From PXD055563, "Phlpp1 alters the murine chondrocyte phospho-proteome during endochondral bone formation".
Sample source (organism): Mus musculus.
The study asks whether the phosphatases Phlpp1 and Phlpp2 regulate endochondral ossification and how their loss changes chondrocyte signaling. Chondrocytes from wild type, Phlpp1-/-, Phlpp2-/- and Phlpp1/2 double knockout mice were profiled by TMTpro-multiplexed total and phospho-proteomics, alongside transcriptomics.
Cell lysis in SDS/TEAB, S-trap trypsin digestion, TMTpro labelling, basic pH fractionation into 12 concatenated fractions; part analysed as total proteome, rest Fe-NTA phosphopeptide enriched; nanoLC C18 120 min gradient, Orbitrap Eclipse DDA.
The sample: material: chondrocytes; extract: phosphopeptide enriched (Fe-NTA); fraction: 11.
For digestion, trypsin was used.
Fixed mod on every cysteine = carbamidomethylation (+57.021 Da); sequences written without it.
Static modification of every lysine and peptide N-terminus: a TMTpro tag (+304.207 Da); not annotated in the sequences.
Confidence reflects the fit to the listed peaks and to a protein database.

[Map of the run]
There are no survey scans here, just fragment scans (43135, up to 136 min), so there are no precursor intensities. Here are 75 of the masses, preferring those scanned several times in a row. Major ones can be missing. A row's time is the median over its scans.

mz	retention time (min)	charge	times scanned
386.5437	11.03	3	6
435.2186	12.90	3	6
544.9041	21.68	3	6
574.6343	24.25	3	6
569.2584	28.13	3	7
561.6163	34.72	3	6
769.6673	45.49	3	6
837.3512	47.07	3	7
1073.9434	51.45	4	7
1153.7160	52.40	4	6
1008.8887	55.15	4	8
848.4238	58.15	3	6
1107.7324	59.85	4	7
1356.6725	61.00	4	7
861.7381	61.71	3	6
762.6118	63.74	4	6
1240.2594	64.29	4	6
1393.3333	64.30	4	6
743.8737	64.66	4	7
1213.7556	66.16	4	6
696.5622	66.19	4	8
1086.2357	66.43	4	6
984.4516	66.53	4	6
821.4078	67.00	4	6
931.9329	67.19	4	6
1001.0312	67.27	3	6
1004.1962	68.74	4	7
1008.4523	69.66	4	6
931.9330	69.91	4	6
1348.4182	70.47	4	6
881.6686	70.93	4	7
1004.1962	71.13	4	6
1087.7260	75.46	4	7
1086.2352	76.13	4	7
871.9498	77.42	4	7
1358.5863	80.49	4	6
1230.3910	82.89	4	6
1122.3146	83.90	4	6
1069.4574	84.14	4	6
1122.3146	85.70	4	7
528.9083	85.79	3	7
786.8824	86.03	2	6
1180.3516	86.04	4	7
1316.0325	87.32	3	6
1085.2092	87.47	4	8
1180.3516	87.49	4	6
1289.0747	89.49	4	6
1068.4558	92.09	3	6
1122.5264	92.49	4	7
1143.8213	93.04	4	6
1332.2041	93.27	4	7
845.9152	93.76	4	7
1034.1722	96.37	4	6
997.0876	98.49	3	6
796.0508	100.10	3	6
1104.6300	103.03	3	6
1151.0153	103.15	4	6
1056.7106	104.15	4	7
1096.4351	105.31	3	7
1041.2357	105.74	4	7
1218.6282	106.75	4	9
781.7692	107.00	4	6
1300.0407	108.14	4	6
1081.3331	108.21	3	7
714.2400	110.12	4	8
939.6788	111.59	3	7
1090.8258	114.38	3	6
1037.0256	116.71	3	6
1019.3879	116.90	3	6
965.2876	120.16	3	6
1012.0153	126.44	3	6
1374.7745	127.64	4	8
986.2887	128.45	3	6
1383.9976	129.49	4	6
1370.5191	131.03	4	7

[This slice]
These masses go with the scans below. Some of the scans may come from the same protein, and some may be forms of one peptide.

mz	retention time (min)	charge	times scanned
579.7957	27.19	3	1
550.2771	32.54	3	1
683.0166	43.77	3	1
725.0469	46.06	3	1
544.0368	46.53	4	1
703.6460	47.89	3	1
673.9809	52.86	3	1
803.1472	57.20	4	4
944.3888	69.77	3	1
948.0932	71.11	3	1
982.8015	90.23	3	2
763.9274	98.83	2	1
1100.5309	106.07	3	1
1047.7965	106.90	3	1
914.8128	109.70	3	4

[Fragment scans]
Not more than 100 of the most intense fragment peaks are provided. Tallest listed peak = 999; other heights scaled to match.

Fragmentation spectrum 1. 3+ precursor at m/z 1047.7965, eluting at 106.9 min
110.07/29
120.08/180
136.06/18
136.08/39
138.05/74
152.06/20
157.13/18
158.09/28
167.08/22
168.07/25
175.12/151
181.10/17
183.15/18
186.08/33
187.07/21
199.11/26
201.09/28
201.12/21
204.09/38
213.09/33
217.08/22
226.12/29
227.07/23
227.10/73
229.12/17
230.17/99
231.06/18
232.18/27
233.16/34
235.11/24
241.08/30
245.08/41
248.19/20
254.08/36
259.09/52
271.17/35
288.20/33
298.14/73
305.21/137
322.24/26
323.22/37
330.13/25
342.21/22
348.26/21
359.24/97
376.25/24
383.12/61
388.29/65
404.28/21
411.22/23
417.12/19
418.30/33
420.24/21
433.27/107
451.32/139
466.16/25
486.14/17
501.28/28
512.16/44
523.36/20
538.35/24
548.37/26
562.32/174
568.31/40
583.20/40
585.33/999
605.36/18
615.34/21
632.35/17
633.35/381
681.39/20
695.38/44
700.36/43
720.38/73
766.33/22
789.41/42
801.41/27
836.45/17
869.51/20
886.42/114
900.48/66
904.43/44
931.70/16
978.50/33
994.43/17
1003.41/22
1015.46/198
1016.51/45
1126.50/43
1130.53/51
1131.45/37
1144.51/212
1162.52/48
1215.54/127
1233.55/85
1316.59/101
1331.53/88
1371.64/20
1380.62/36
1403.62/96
Sequence: QEASS[+79.9663]DEEAFLFSGEDDVTDPEALR
Confidence in the match: high
Other candidates: none
Protein: Lysine-specific demethylase 4B (Kdm4b, Q91VY5)
Peak annotations:
y1 175.12
y2 288.20
y3 359.24
y5 585.33
y6 700.36
y7 801.41
y8 900.48
y10 1130.53
y12 1316.59
y13 1403.62
b1 433.27
b2 562.32
b3 633.35
b4 720.38
b7 1131.45
b9 1331.53
y1-NH3 158.09
y2-NH3 271.17
y3-NH3 342.21
y5-NH3 568.31
b3-H2O 615.34
b5-H3PO4 789.41
b6-H3PO4 904.43
b8-H3PO4 1162.52
b9-H3PO4 1233.55
b10-H3PO4 1380.62
a3 605.36
GE internal 187.07
PE-CO internal 199.11
EA internal 201.09
VT internal 201.12
DP internal 213.09
TD internal 217.08
DE-H2O internal 227.07
PE internal 227.10
DD internal 231.06
FS internal 235.11
EE-H2O internal 241.08
DE internal 245.08
EE internal 259.09
PEA internal 298.14
EEA internal 330.13
PEAL internal 411.22
GEDD internal 417.12
imm. F 120.08
whole tag 305.21

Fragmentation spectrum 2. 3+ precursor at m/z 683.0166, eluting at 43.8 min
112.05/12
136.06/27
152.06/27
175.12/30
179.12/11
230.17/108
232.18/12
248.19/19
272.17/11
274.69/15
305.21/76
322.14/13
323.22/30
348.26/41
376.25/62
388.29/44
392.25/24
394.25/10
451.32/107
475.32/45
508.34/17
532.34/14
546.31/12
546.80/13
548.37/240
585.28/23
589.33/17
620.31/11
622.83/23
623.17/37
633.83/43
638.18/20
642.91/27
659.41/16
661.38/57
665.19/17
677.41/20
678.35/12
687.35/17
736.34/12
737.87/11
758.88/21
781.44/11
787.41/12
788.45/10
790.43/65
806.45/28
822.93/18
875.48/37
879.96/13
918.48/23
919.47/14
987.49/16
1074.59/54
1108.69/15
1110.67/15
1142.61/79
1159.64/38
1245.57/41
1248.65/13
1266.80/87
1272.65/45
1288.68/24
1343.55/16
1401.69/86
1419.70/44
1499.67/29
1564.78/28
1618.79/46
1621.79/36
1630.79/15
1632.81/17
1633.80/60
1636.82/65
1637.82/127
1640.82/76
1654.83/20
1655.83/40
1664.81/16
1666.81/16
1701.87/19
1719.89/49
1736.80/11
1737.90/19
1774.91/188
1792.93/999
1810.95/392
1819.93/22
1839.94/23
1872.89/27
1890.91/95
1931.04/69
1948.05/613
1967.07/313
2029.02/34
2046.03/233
Sequence: AVGEEQRS[+79.9663]EEPK
Confidence in the match: very high
Other candidates: none
Protein: A-kinase anchor protein 12 (Akap12, Q9WTQ5)
Peak annotations:
y1 451.32
y2 548.37
y2²⁺ 274.69
y3 677.41
y4 806.45
b1 376.25
b2 475.32
b3 532.34
b4 661.38
b5 790.43
b6 918.48
b7 1074.59
b10 1499.67
y3-H2O 659.41
y4-H2O 788.45
y5-H3PO4 875.48
y7-H3PO4 1159.64
y7-H2O²⁺ 620.31
y8-H3PO4 1288.68
y10-H3PO4²⁺ 737.87
y11-H3PO4²⁺ 787.41
b9-H3PO4 1272.65
b10-H3PO4 1401.69
a1 348.26
whole tag 305.21

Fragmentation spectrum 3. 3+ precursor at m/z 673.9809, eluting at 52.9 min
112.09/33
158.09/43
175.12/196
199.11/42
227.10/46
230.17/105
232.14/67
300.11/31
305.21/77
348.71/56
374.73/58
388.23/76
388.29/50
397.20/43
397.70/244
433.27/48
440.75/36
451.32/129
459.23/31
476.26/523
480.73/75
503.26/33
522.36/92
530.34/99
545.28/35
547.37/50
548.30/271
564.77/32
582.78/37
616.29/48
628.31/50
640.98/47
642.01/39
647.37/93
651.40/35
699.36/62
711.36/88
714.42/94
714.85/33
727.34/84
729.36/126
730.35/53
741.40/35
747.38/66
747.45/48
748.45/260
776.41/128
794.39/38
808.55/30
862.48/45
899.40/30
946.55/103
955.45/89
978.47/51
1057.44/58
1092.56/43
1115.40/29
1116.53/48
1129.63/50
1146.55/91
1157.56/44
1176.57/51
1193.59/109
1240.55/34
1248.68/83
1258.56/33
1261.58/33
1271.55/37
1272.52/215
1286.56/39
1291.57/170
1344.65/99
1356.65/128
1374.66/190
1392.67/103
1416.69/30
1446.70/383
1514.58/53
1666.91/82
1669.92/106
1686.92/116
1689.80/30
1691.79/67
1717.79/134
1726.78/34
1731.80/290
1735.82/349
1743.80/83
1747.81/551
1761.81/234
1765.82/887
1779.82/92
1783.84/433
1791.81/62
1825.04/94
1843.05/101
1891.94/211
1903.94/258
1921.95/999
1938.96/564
Sequence: QDVETCRPSS[+79.9663]PFGR
Confidence in the match: high
Other candidates: QDVET[+79.9663]CRPSSPFGR - very low; QDVETCRPS[+79.9663]SPFGR - very low
These differ only in where the modification sits.
Protein: Holliday junction recognition protein (Hjurp, Q6PG16)
Peak annotations (best match):
y1 175.12
y2 232.14
y4 476.26
b1 433.27
b2 548.30
b3 647.37
b4 776.41
b7 1193.59
y1-NH3 158.09
y4-NH3 459.23
y5-H3PO4 545.28
y7-H3PO4 729.36
y10-H3PO4 1146.55
y12-H3PO4 1374.66
b7-NH3 1176.57
b10-H3PO4 1446.70
imm. R-NH3 112.09
whole tag 305.21

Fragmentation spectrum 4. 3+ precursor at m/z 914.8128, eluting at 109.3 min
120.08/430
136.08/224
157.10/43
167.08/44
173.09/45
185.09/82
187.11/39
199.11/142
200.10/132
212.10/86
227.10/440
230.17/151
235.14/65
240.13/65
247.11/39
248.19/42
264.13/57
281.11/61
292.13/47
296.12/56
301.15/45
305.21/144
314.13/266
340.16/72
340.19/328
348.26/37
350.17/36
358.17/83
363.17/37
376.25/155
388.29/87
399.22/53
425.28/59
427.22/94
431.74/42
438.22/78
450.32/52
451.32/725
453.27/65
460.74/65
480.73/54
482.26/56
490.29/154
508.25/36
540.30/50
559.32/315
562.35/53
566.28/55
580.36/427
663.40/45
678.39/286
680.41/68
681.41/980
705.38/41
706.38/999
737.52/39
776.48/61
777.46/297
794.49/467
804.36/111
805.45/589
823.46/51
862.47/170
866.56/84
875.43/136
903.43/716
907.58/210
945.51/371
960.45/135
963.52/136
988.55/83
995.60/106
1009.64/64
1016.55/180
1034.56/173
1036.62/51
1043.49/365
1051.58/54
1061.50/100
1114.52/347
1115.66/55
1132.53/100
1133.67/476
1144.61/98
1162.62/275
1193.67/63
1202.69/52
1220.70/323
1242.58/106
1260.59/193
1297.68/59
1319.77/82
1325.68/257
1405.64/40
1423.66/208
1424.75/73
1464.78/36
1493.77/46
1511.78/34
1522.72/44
Sequence: ANS[+79.9663]FVGTAQYVSPELLTEK
Confidence in the match: very high
Other candidates: none
Protein: 3-phosphoinositide-dependent protein kinase 1 (Pdpk1, Q9Z2A0)
Peak annotations:
y1 451.32
y2 580.36
y3 681.41
y4 794.49
y5 907.58
y6 1036.62
y7 1133.67
y8 1220.70
y9 1319.77
b1 376.25
b2 490.29
b4 804.36
b5 903.43
b6 960.45
b7 1061.50
b8 1132.53
b9 1260.59
b10 1423.66
b11 1522.72
y2-H2O 562.35
y3-H2O 663.40
y4-H2O 776.48
y7-H2O 1115.66
y8-H2O 1202.69
b3-H3PO4 559.32
b4-H3PO4 706.38
b5-H3PO4 805.45
b6-H3PO4 862.47
b7-H3PO4 963.52
b7-H2O 1043.49
b8-H3PO4 1034.56
b8-H2O 1114.52
b9-H3PO4 1162.62
b9-H2O 1242.58
b10-H3PO4 1325.68
b10-H2O 1405.64
b11-H3PO4 1424.75
b12-H3PO4 1511.78
a1 348.26
a5 875.43
VG internal 157.10
SP-H2O internal 167.08
TA internal 173.09
SP internal 185.09
VS internal 187.11
PE-CO internal 199.11
AQ internal 200.10
PE internal 227.10
QY-CO internal 264.13
QY internal 292.13
SPE-H2O internal 296.12
TAQ internal 301.15
SPE internal 314.13
PEL internal 340.19
YVS internal 350.17
GTAQ internal 358.17
AQY internal 363.17
SPEL internal 427.22
PELL internal 453.27
imm. F 120.08
imm. Y 136.08
whole tag 305.21

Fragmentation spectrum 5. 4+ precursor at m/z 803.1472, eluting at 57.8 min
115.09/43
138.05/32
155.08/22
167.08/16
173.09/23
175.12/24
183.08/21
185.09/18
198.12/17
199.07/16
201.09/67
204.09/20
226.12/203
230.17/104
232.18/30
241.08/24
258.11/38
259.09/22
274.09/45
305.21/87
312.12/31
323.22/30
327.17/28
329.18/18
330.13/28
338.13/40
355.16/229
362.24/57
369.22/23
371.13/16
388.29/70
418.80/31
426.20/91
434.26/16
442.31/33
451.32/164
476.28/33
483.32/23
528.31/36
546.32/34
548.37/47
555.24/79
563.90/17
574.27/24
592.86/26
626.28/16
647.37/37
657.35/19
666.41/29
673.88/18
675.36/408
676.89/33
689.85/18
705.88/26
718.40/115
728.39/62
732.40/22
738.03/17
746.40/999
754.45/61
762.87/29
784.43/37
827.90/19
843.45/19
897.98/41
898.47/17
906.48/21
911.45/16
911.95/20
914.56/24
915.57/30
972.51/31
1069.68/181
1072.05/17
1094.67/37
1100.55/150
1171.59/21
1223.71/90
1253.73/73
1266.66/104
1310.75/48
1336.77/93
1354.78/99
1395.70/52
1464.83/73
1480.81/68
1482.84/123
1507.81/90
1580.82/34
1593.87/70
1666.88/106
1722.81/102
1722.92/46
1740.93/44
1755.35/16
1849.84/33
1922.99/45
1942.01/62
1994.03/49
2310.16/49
Sequence: GPSEAPQEAEAEEGATS[+79.9663]DGEKK
Confidence in the match: high
Other candidates: GPSEAPQEAEAEEGAT[+79.9663]SDGEKK - very low
These differ only in where the modification sits.
Protein: A-kinase anchor protein 12 (Akap12, Q9WTQ5)
Peak annotations (best match):
y1 451.32
y2²⁺ 442.31
y4 1069.68
y5²⁺ 592.86
y9 1580.82
b1 362.24
b3 546.32
b4 675.36
b5 746.40
b6 843.45
b8 1100.55
b9 1171.59
y6-H3PO4 1253.73
y7-H3PO4 1354.78
y9-H3PO4 1482.84
y11-H3PO4 1740.93
y12-H3PO4²⁺ 906.48
b3-H2O 528.31
b4-H2O 657.35
b5-H2O 728.39
a4 647.37
a5 718.40
AT-H2O internal 155.08
PS-H2O internal 167.08
AT internal 173.09
EA-H2O internal 183.08
PS internal 185.09
PQ-CO internal 198.12
EA internal 201.09
PQ internal 226.12
EE-H2O internal 241.08
QE internal 258.11
EE internal 259.09
EAE-H2O internal 312.12
EAE internal 330.13
PQE internal 355.16
EAPQ internal 426.20
PQEAE internal 555.24
PQEAEA internal 626.28
whole tag 305.21

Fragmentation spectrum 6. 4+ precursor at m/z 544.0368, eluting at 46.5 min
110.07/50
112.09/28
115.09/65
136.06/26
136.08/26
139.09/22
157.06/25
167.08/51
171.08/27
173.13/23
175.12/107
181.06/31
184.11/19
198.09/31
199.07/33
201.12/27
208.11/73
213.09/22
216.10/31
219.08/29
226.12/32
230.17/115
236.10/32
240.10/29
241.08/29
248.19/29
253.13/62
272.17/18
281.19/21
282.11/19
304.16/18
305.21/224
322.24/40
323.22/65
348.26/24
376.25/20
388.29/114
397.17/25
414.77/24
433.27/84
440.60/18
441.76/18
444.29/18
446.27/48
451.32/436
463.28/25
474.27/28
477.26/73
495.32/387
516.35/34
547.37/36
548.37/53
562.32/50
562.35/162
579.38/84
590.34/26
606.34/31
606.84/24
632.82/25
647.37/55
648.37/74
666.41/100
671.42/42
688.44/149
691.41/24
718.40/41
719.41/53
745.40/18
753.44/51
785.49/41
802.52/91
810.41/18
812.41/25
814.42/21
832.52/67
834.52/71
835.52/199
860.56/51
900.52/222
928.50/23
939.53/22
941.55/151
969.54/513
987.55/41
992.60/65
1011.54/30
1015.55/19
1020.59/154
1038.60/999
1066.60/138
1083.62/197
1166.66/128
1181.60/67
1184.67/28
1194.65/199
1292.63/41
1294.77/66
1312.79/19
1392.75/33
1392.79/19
Sequence: RLNPDS[+79.9663]PQQSSQK
Confidence in the match: high
Other candidates: none
Protein: Holliday junction recognition protein (Hjurp, Q6PG16)
Peak annotations:
y1 451.32
y2 579.38
y3 666.41
y4 753.44
b3 688.44
b4 785.49
b5 900.52
b8 1292.63
y2-NH3 562.35
b3-NH3 671.42
b5-H2O²⁺ 441.76
b6-H3PO4 969.54
b7-H3PO4 1066.60
b8-H3PO4 1194.65
imm. R-NH3 112.09
whole tag 305.21

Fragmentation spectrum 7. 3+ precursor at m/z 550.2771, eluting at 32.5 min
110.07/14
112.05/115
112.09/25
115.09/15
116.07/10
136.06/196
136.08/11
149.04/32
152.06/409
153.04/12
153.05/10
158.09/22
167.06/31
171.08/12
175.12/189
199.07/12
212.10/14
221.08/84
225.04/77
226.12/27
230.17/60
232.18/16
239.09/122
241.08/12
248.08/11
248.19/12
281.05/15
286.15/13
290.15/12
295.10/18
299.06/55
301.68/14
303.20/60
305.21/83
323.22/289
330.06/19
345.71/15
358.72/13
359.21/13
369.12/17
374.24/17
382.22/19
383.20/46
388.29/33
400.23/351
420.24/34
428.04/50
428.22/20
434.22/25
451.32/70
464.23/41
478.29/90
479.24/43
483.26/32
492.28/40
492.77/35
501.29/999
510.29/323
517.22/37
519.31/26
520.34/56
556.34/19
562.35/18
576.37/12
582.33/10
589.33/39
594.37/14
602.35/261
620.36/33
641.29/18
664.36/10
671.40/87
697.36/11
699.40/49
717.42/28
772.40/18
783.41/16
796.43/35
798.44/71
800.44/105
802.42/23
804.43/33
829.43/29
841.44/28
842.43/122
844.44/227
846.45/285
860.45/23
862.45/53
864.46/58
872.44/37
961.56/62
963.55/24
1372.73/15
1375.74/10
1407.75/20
Sequence: AEPTPQY[+79.9663]RFR
Confidence in the match: moderate
Other candidates: AEPT[+79.9663]PQYRFR - very low
These differ only in where the modification sits.
Protein: Patatin-like phospholipase domain-containing protein 7 (Pnpla7, A2AJ88)
Peak annotations (best match):
y1 175.12
y3 478.29
b3 602.35
b5 800.44
y1-NH3 158.09
imm. R-NH3 112.09
imm. Y 136.08
whole tag 305.21

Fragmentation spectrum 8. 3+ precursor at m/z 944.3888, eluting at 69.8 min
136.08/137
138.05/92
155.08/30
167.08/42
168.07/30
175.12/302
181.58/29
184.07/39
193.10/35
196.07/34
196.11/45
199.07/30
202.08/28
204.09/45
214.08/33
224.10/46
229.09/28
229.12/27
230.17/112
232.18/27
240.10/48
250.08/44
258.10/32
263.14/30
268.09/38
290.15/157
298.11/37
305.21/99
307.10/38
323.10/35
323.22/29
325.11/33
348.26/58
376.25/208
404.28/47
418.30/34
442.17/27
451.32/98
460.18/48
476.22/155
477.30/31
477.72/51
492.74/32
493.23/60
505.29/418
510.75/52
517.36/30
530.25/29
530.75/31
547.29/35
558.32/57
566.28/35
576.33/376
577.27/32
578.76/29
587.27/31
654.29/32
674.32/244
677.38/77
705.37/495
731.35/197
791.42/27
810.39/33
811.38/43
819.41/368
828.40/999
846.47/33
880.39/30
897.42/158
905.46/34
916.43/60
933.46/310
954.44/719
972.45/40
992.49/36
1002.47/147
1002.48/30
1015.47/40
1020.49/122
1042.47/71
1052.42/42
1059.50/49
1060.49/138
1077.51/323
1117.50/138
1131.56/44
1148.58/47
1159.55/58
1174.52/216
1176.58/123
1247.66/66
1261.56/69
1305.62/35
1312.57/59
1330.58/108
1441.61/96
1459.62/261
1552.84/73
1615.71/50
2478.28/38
Sequence: AEAENNSGVES[+79.9663]SGYGS[+79.9663]PGPTWDR
Confidence in the match: high
Other candidates: none
Protein: a variant or close relative of ATP-dependent RNA helicase A (Dhx9, O70133)
Peak annotations:
y1 175.12
y2 290.15
y3 476.22
y4 577.27
y5 674.32
y6 731.35
y7 828.40
y9 1052.42
b1 376.25
b2 505.29
b3 576.33
b4 705.37
b5 819.41
b6 933.46
b7 1020.49
b8 1077.51
b9 1176.58
b10 1305.62
y7-H2O 810.39
y7-NH3 811.38
y8-H3PO4 897.42
y9-H3PO4 954.44
y9-H3PO4²⁺ 477.72
y10-H3PO4 1117.50
y11-H3PO4 1174.52
y12-H3PO4 1261.56
b3-H2O 558.32
b6-NH3 916.43
b7-H2O 1002.48
b8-H2O 1059.50
b8-NH3 1060.49
b9-NH3 1159.55
a1 348.26
a2 477.30
a4 677.38
a5 791.42
a6 905.46
a7 992.49
a9 1148.58
PG internal 155.08
NS-H2O internal 184.07
NS internal 202.08
NN internal 229.09
VE internal 229.12
PGPTWD internal 654.29
imm. Y 136.08
whole tag 305.21

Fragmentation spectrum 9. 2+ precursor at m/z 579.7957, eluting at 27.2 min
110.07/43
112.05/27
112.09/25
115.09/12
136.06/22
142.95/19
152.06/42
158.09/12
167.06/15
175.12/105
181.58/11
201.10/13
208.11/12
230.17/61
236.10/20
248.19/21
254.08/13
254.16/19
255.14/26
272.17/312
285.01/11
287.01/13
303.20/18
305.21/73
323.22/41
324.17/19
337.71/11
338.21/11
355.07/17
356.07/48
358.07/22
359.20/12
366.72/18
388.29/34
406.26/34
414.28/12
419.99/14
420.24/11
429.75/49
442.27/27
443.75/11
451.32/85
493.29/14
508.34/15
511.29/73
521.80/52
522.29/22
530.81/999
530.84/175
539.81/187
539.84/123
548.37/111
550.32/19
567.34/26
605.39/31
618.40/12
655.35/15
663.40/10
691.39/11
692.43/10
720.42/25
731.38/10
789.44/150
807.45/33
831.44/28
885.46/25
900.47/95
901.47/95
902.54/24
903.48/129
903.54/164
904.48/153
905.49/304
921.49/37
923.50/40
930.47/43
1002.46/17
Sequence: TSGLGS[+79.9663]PR
Confidence in the match: very high
Other candidates: none
Protein: Pleckstrin homology domain-containing family H member 1 (Plekhh1, Q80TI1)
Peak annotations:
y1 175.12
y2 272.17
b1 406.26
b2 493.29
b3 550.32
b4 663.40
b5 720.42
y1-NH3 158.09
y2-H2O 254.16
y2-NH3 255.14
y5-H3PO4 511.29
y7-H3PO4 655.35
b6-H3PO4 789.44
a5 692.43
prec-H3PO4²⁺ 530.81
imm. R-NH3 112.09
whole tag 305.21

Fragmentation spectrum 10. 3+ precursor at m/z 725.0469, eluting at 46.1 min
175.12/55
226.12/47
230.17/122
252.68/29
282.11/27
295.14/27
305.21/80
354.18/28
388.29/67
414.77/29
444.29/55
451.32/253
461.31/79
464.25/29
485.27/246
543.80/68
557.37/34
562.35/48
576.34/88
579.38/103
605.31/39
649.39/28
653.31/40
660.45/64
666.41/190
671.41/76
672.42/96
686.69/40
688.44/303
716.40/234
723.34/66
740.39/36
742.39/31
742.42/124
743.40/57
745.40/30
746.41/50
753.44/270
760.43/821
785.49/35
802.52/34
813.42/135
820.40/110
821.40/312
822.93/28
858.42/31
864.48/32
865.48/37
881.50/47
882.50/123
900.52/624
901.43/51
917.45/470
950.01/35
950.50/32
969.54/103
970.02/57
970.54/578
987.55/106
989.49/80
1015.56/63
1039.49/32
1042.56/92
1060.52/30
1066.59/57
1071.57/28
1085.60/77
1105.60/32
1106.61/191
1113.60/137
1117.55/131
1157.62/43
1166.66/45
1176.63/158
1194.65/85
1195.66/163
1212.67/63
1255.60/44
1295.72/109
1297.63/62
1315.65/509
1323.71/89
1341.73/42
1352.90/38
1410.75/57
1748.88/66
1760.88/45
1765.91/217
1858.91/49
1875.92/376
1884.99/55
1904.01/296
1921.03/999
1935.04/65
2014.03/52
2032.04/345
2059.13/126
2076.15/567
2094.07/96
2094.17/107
Same neutral mass as scan 6, in a different charge state and at about the same time. The peaks in common include scan 6's b3, b4, b5, y1, y2, y3 and y4.
Sequence: RLNPDS[+79.9663]PQQSSQK
Confidence in the match: very high
Other candidates: none
Protein: Holliday junction recognition protein (Hjurp, Q6PG16)
Peak annotations:
y1 451.32
y2 579.38
y3 666.41
y4 753.44
y5 881.50
y7 1106.61
b1 461.31
b3 688.44
b4 785.49
b5 900.52
y2-NH3 562.35
y5-NH3 864.48
y8-H2O 1255.60
b2-NH3 557.37
b3-NH3 671.41
b6-H3PO4 969.54
b6-H3PO4²⁺ 485.27
b7-H3PO4 1066.59
b8-H3PO4 1194.65
a3 660.45
PQQ internal 354.18
whole tag 305.21

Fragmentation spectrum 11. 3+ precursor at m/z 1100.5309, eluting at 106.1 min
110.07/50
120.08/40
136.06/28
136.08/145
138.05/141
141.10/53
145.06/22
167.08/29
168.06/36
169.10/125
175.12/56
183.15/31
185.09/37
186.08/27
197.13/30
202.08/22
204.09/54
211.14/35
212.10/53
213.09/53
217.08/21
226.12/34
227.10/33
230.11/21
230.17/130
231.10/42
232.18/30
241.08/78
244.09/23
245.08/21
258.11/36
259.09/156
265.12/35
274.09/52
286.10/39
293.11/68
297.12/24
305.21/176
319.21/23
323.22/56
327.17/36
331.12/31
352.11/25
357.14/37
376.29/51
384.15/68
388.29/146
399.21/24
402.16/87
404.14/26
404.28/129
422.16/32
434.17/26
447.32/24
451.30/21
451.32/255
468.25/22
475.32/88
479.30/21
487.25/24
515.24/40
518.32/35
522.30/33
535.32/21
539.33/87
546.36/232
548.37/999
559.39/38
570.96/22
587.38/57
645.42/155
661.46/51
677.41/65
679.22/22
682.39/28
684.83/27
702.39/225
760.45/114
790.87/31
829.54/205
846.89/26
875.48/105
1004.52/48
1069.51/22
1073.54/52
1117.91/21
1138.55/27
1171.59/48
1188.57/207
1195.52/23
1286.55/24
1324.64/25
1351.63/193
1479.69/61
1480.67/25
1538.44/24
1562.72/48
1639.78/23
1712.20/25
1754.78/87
Sequence: VAAVDDES[+79.9663]DYQTEYEEELPAIPK
Confidence in the match: very high
Other candidates: none
Protein: Patatin-like phospholipase domain-containing protein 7 (Pnpla7, A2AJ88)
Peak annotations:
y1 451.32
y2 548.37
y3 661.46
y5 829.54
b1 404.28
b2 475.32
b3 546.36
b4 645.42
b5 760.45
b6 875.48
b7 1004.52
b9 1286.55
b8-H3PO4 1073.54
b9-H3PO4 1188.57
b10-H3PO4 1351.63
b11-H3PO4 1479.69
a1 376.29
a2 447.32
PA-CO internal 141.10
PA internal 169.10
LP-CO internal 183.15
LP internal 211.14
QT-H2O internal 212.10
TE-H2O internal 213.09
DE-CO internal 217.08
QT internal 230.11
TE internal 231.10
DE internal 245.08
EY-CO internal 265.12
EY internal 293.11
EYE-H2O internal 404.14
EYE internal 422.16
imm. Y 136.08
whole tag 305.21

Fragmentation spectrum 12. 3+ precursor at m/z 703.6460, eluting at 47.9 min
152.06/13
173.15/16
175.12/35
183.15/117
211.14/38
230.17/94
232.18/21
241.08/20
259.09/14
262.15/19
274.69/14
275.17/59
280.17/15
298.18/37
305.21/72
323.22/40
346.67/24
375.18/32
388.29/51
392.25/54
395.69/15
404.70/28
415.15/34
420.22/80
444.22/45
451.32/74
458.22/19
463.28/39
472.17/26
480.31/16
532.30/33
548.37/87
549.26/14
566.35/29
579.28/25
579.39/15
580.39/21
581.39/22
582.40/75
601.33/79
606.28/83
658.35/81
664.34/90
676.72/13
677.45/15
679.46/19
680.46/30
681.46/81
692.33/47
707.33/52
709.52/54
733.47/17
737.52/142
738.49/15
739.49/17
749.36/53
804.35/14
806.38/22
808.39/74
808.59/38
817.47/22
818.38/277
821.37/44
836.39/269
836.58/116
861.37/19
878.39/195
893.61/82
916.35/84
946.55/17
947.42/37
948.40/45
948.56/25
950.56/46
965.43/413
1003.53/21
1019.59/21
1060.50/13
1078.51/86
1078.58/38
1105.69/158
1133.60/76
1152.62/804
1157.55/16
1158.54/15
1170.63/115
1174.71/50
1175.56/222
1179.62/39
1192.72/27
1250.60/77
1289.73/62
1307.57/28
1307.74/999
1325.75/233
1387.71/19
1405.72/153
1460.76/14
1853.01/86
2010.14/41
Sequence: SAS[+79.9663]CGSPLSGNTGEGTSR
Confidence in the match: very high
Other candidates: none
Protein: Ral guanine nucleotide dissociation stimulator-like 2 (Rgl2, Q61193)
Peak annotations:
y1 175.12
y2 262.15
y4 420.22
y5 549.26
y6 606.28
y7 707.33
y8 821.37
y9 878.39
y10 965.43
y11 1078.51
y12 1175.56
b1 392.25
b2 463.28
y8-NH3 804.35
y9-NH3 861.37
y10-H2O 947.42
y10-NH3 948.40
y11-H2O 1060.50
y12-H2O 1157.55
y12-NH3 1158.54
y12-H2O²⁺ 579.28
b3-H3PO4 532.30
b4-H3PO4 692.33
b5-H3PO4 749.36
b6-H3PO4 836.39
b6-H2O 916.35
SPL-H2O internal 280.17
SPL internal 298.18
whole tag 305.21

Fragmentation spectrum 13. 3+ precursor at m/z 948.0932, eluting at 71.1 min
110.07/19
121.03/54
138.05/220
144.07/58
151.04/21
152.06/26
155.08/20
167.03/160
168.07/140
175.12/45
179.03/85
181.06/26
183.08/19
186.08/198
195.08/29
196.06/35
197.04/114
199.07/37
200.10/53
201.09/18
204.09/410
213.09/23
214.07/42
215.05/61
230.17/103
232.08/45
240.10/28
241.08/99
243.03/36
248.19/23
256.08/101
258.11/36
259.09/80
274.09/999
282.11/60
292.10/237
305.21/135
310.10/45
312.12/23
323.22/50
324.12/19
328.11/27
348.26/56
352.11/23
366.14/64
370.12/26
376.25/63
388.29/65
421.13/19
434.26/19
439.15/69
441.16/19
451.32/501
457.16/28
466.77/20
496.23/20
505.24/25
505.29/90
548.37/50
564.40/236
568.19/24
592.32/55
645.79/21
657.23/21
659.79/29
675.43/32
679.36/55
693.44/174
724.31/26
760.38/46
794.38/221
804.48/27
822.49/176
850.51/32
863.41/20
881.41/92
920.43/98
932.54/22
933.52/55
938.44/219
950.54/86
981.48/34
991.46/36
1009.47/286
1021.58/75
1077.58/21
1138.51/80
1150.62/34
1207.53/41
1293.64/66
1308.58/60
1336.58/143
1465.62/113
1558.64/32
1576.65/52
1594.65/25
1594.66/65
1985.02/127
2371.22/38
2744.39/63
Sequence: AESSDSGAES[+79.9663]EEEEAQEELK
Confidence in the match: very high
Other candidates: none
Protein: Acyl-CoA-binding domain-containing protein 5 (Acbd5, Q5XG73)
Peak annotations:
y1 451.32
y2 564.40
y3 693.44
y4 822.49
y5 950.54
y6 1021.58
y7 1150.62
b1 376.25
b2 505.29
b3 592.32
b4 679.36
b5 794.38
b6 881.41
b7 938.44
b8 1009.47
b9 1138.51
y3-H2O 675.43
y4-H2O 804.48
y5-H2O 932.54
y5-NH3 933.52
y5-H2O²⁺ 466.77
y10-H2O²⁺ 760.38
b6-H2O 863.41
b7-H2O 920.43
b8-H2O 991.46
b10-H3PO4 1207.53
b11-H3PO4 1336.58
b12-H3PO4 1465.62
b13-H3PO4 1594.66
a1 348.26
a8 981.48
GAE-H2O internal 240.10
GAE internal 258.11
whole tag 305.21

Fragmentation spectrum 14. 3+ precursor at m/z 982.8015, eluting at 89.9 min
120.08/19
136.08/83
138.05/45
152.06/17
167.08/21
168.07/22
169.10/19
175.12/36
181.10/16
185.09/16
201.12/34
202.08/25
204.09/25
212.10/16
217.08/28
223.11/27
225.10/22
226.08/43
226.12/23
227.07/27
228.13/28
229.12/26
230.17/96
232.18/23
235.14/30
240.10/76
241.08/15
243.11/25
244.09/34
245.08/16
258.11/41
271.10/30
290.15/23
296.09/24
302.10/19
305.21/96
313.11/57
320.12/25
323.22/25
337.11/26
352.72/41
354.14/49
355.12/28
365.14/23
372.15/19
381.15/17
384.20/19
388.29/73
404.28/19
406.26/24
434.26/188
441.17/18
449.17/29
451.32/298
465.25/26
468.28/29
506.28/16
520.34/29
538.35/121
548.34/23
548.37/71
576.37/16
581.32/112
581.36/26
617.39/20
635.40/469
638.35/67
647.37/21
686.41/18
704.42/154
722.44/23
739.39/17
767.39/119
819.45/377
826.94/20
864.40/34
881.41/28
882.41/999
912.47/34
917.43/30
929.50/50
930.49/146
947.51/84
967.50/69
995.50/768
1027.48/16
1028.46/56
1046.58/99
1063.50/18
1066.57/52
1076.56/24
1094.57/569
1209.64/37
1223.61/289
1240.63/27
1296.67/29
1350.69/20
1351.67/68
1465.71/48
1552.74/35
Sequence: EFGEDLVEQNSSYVQDS[+79.9663]PSK
Confidence in the match: very high
Other candidates: none
Protein: mRNA cap guanine-N(7) methyltransferase (Rnmt, Q9D0L8)
Peak annotations:
y1 451.32
y2 538.35
y3 635.40
y5 917.43
b1 434.26
b2 581.32
b3 638.35
b4 767.39
b5 882.41
b6 995.50
b7 1094.57
b8 1223.61
b9 1351.67
b10 1465.71
b11 1552.74
y2-H2O 520.34
y3-H2O 617.39
y4-H3PO4 704.42
y4-H3PO4²⁺ 352.72
y5-H3PO4 819.45
y6-H3PO4 947.51
y6-H2O 1027.48
y6-NH3 1028.46
y7-H3PO4 1046.58
y8-H3PO4 1209.64
y9-H3PO4 1296.67
b5-H2O 864.40
b7-H2O 1076.56
a1 406.26
a4 739.39
a6 967.50
a7 1066.57
PS-H2O internal 167.08
PS internal 185.09
DL-CO internal 201.12
NS internal 202.08
ED-CO internal 217.08
ED-H2O internal 227.07
VQ internal 228.13
DL internal 229.12
EQ-H2O internal 240.10
QN internal 243.11
QD internal 244.09
ED internal 245.08
EQ internal 258.11
GED internal 302.10
EQN-H2O internal 354.14
EQN internal 372.15
FGED internal 449.17
imm. F 120.08
imm. Y 136.08
whole tag 305.21

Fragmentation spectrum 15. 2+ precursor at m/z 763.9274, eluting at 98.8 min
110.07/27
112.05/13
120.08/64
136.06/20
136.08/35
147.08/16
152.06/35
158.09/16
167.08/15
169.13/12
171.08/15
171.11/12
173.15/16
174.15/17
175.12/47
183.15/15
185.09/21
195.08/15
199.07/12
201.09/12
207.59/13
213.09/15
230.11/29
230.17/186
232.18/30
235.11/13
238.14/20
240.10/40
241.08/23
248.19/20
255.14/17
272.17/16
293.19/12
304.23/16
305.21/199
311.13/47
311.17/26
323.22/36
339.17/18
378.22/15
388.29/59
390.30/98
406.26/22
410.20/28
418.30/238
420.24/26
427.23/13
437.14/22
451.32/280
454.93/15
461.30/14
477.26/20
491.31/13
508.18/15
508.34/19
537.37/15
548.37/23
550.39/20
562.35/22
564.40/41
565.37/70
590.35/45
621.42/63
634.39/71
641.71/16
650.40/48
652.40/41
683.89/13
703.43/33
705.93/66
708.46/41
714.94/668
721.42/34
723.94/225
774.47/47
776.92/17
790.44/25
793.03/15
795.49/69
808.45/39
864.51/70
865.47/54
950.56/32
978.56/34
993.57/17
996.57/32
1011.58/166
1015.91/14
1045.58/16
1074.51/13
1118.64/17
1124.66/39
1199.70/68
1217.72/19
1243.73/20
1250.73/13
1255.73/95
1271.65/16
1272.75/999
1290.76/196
Sequence: LFS[+79.9663]SSGLK
Confidence in the match: moderate
Other candidates: LFSS[+79.9663]SGLK - very low
These differ only in where the modification sits.
Protein: A-kinase anchor protein 12 (Akap12, Q9WTQ5)
Peak annotations (best match):
y1 451.32
y2 564.40
y3 621.42
y4 708.46
y5 795.49
b1 418.30
b2 565.37
y6-H3PO4 864.51
y7-H3PO4 1011.58
b3-H3PO4 634.39
b4-H3PO4 721.42
b5-H3PO4 808.45
b6-H3PO4 865.47
b7-H3PO4 978.56
a1 390.30
a2 537.37
prec-H3PO4²⁺ 714.94
imm. F 120.08
whole tag 305.21

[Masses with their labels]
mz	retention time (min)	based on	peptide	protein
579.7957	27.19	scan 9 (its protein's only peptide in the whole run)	TSGLGS[+79.9663]PR	Plekhh1 (rests on one peptide)
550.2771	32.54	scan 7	AEPTPQY[+79.9663]RFR (site uncertain)	Pnpla7
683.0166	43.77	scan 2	AVGEEQRS[+79.9663]EEPK	Akap12
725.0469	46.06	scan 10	RLNPDS[+79.9663]PQQSSQK	Hjurp
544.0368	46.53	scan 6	RLNPDS[+79.9663]PQQSSQK	Hjurp
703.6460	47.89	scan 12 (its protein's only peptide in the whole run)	SAS[+79.9663]CGSPLSGNTGEGTSR	Rgl2 (rests on one peptide)
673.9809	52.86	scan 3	QDVETCRPSS[+79.9663]PFGR (site uncertain)	Hjurp
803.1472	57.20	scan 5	GPSEAPQEAEAEEGATS[+79.9663]DGEKK (site uncertain)	Akap12
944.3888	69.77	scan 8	AEAENNSGVES[+79.9663]SGYGS[+79.9663]PGPTWDR	a variant or close relative of Dhx9
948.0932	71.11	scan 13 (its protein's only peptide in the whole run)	AESSDSGAES[+79.9663]EEEEAQEELK	Acbd5 (rests on one peptide)
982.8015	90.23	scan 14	EFGEDLVEQNSSYVQDS[+79.9663]PSK	Rnmt
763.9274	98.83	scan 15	LFS[+79.9663]SSGLK (site uncertain)	Akap12
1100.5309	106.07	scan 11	VAAVDDES[+79.9663]DYQTEYEEELPAIPK	Pnpla7
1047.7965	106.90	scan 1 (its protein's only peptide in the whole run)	QEASS[+79.9663]DEEAFLFSGEDDVTDPEALR	Kdm4b (rests on one peptide)
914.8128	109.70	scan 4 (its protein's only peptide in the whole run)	ANS[+79.9663]FVGTAQYVSPELLTEK	Pdpk1 (rests on one peptide)

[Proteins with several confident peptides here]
- Scans 2, 5 and 15: 3 peptides of A-kinase anchor protein 12 (Akap12, Q9WTQ5). These scans cover residues 503-510, 568-589 and 645-656 of its 1684 residues.
- Scans 3, 6 and 10: 2 peptides of Holliday junction recognition protein (Hjurp, Q6PG16). These scans cover residues 454-467 and 597-609 of its 667 residues.
- Scans 7 and 11: 2 peptides of Patatin-like phospholipase domain-containing protein 7 (Pnpla7, A2AJ88). These scans cover residues 67-76 and 1273-1295 of its 1352 residues.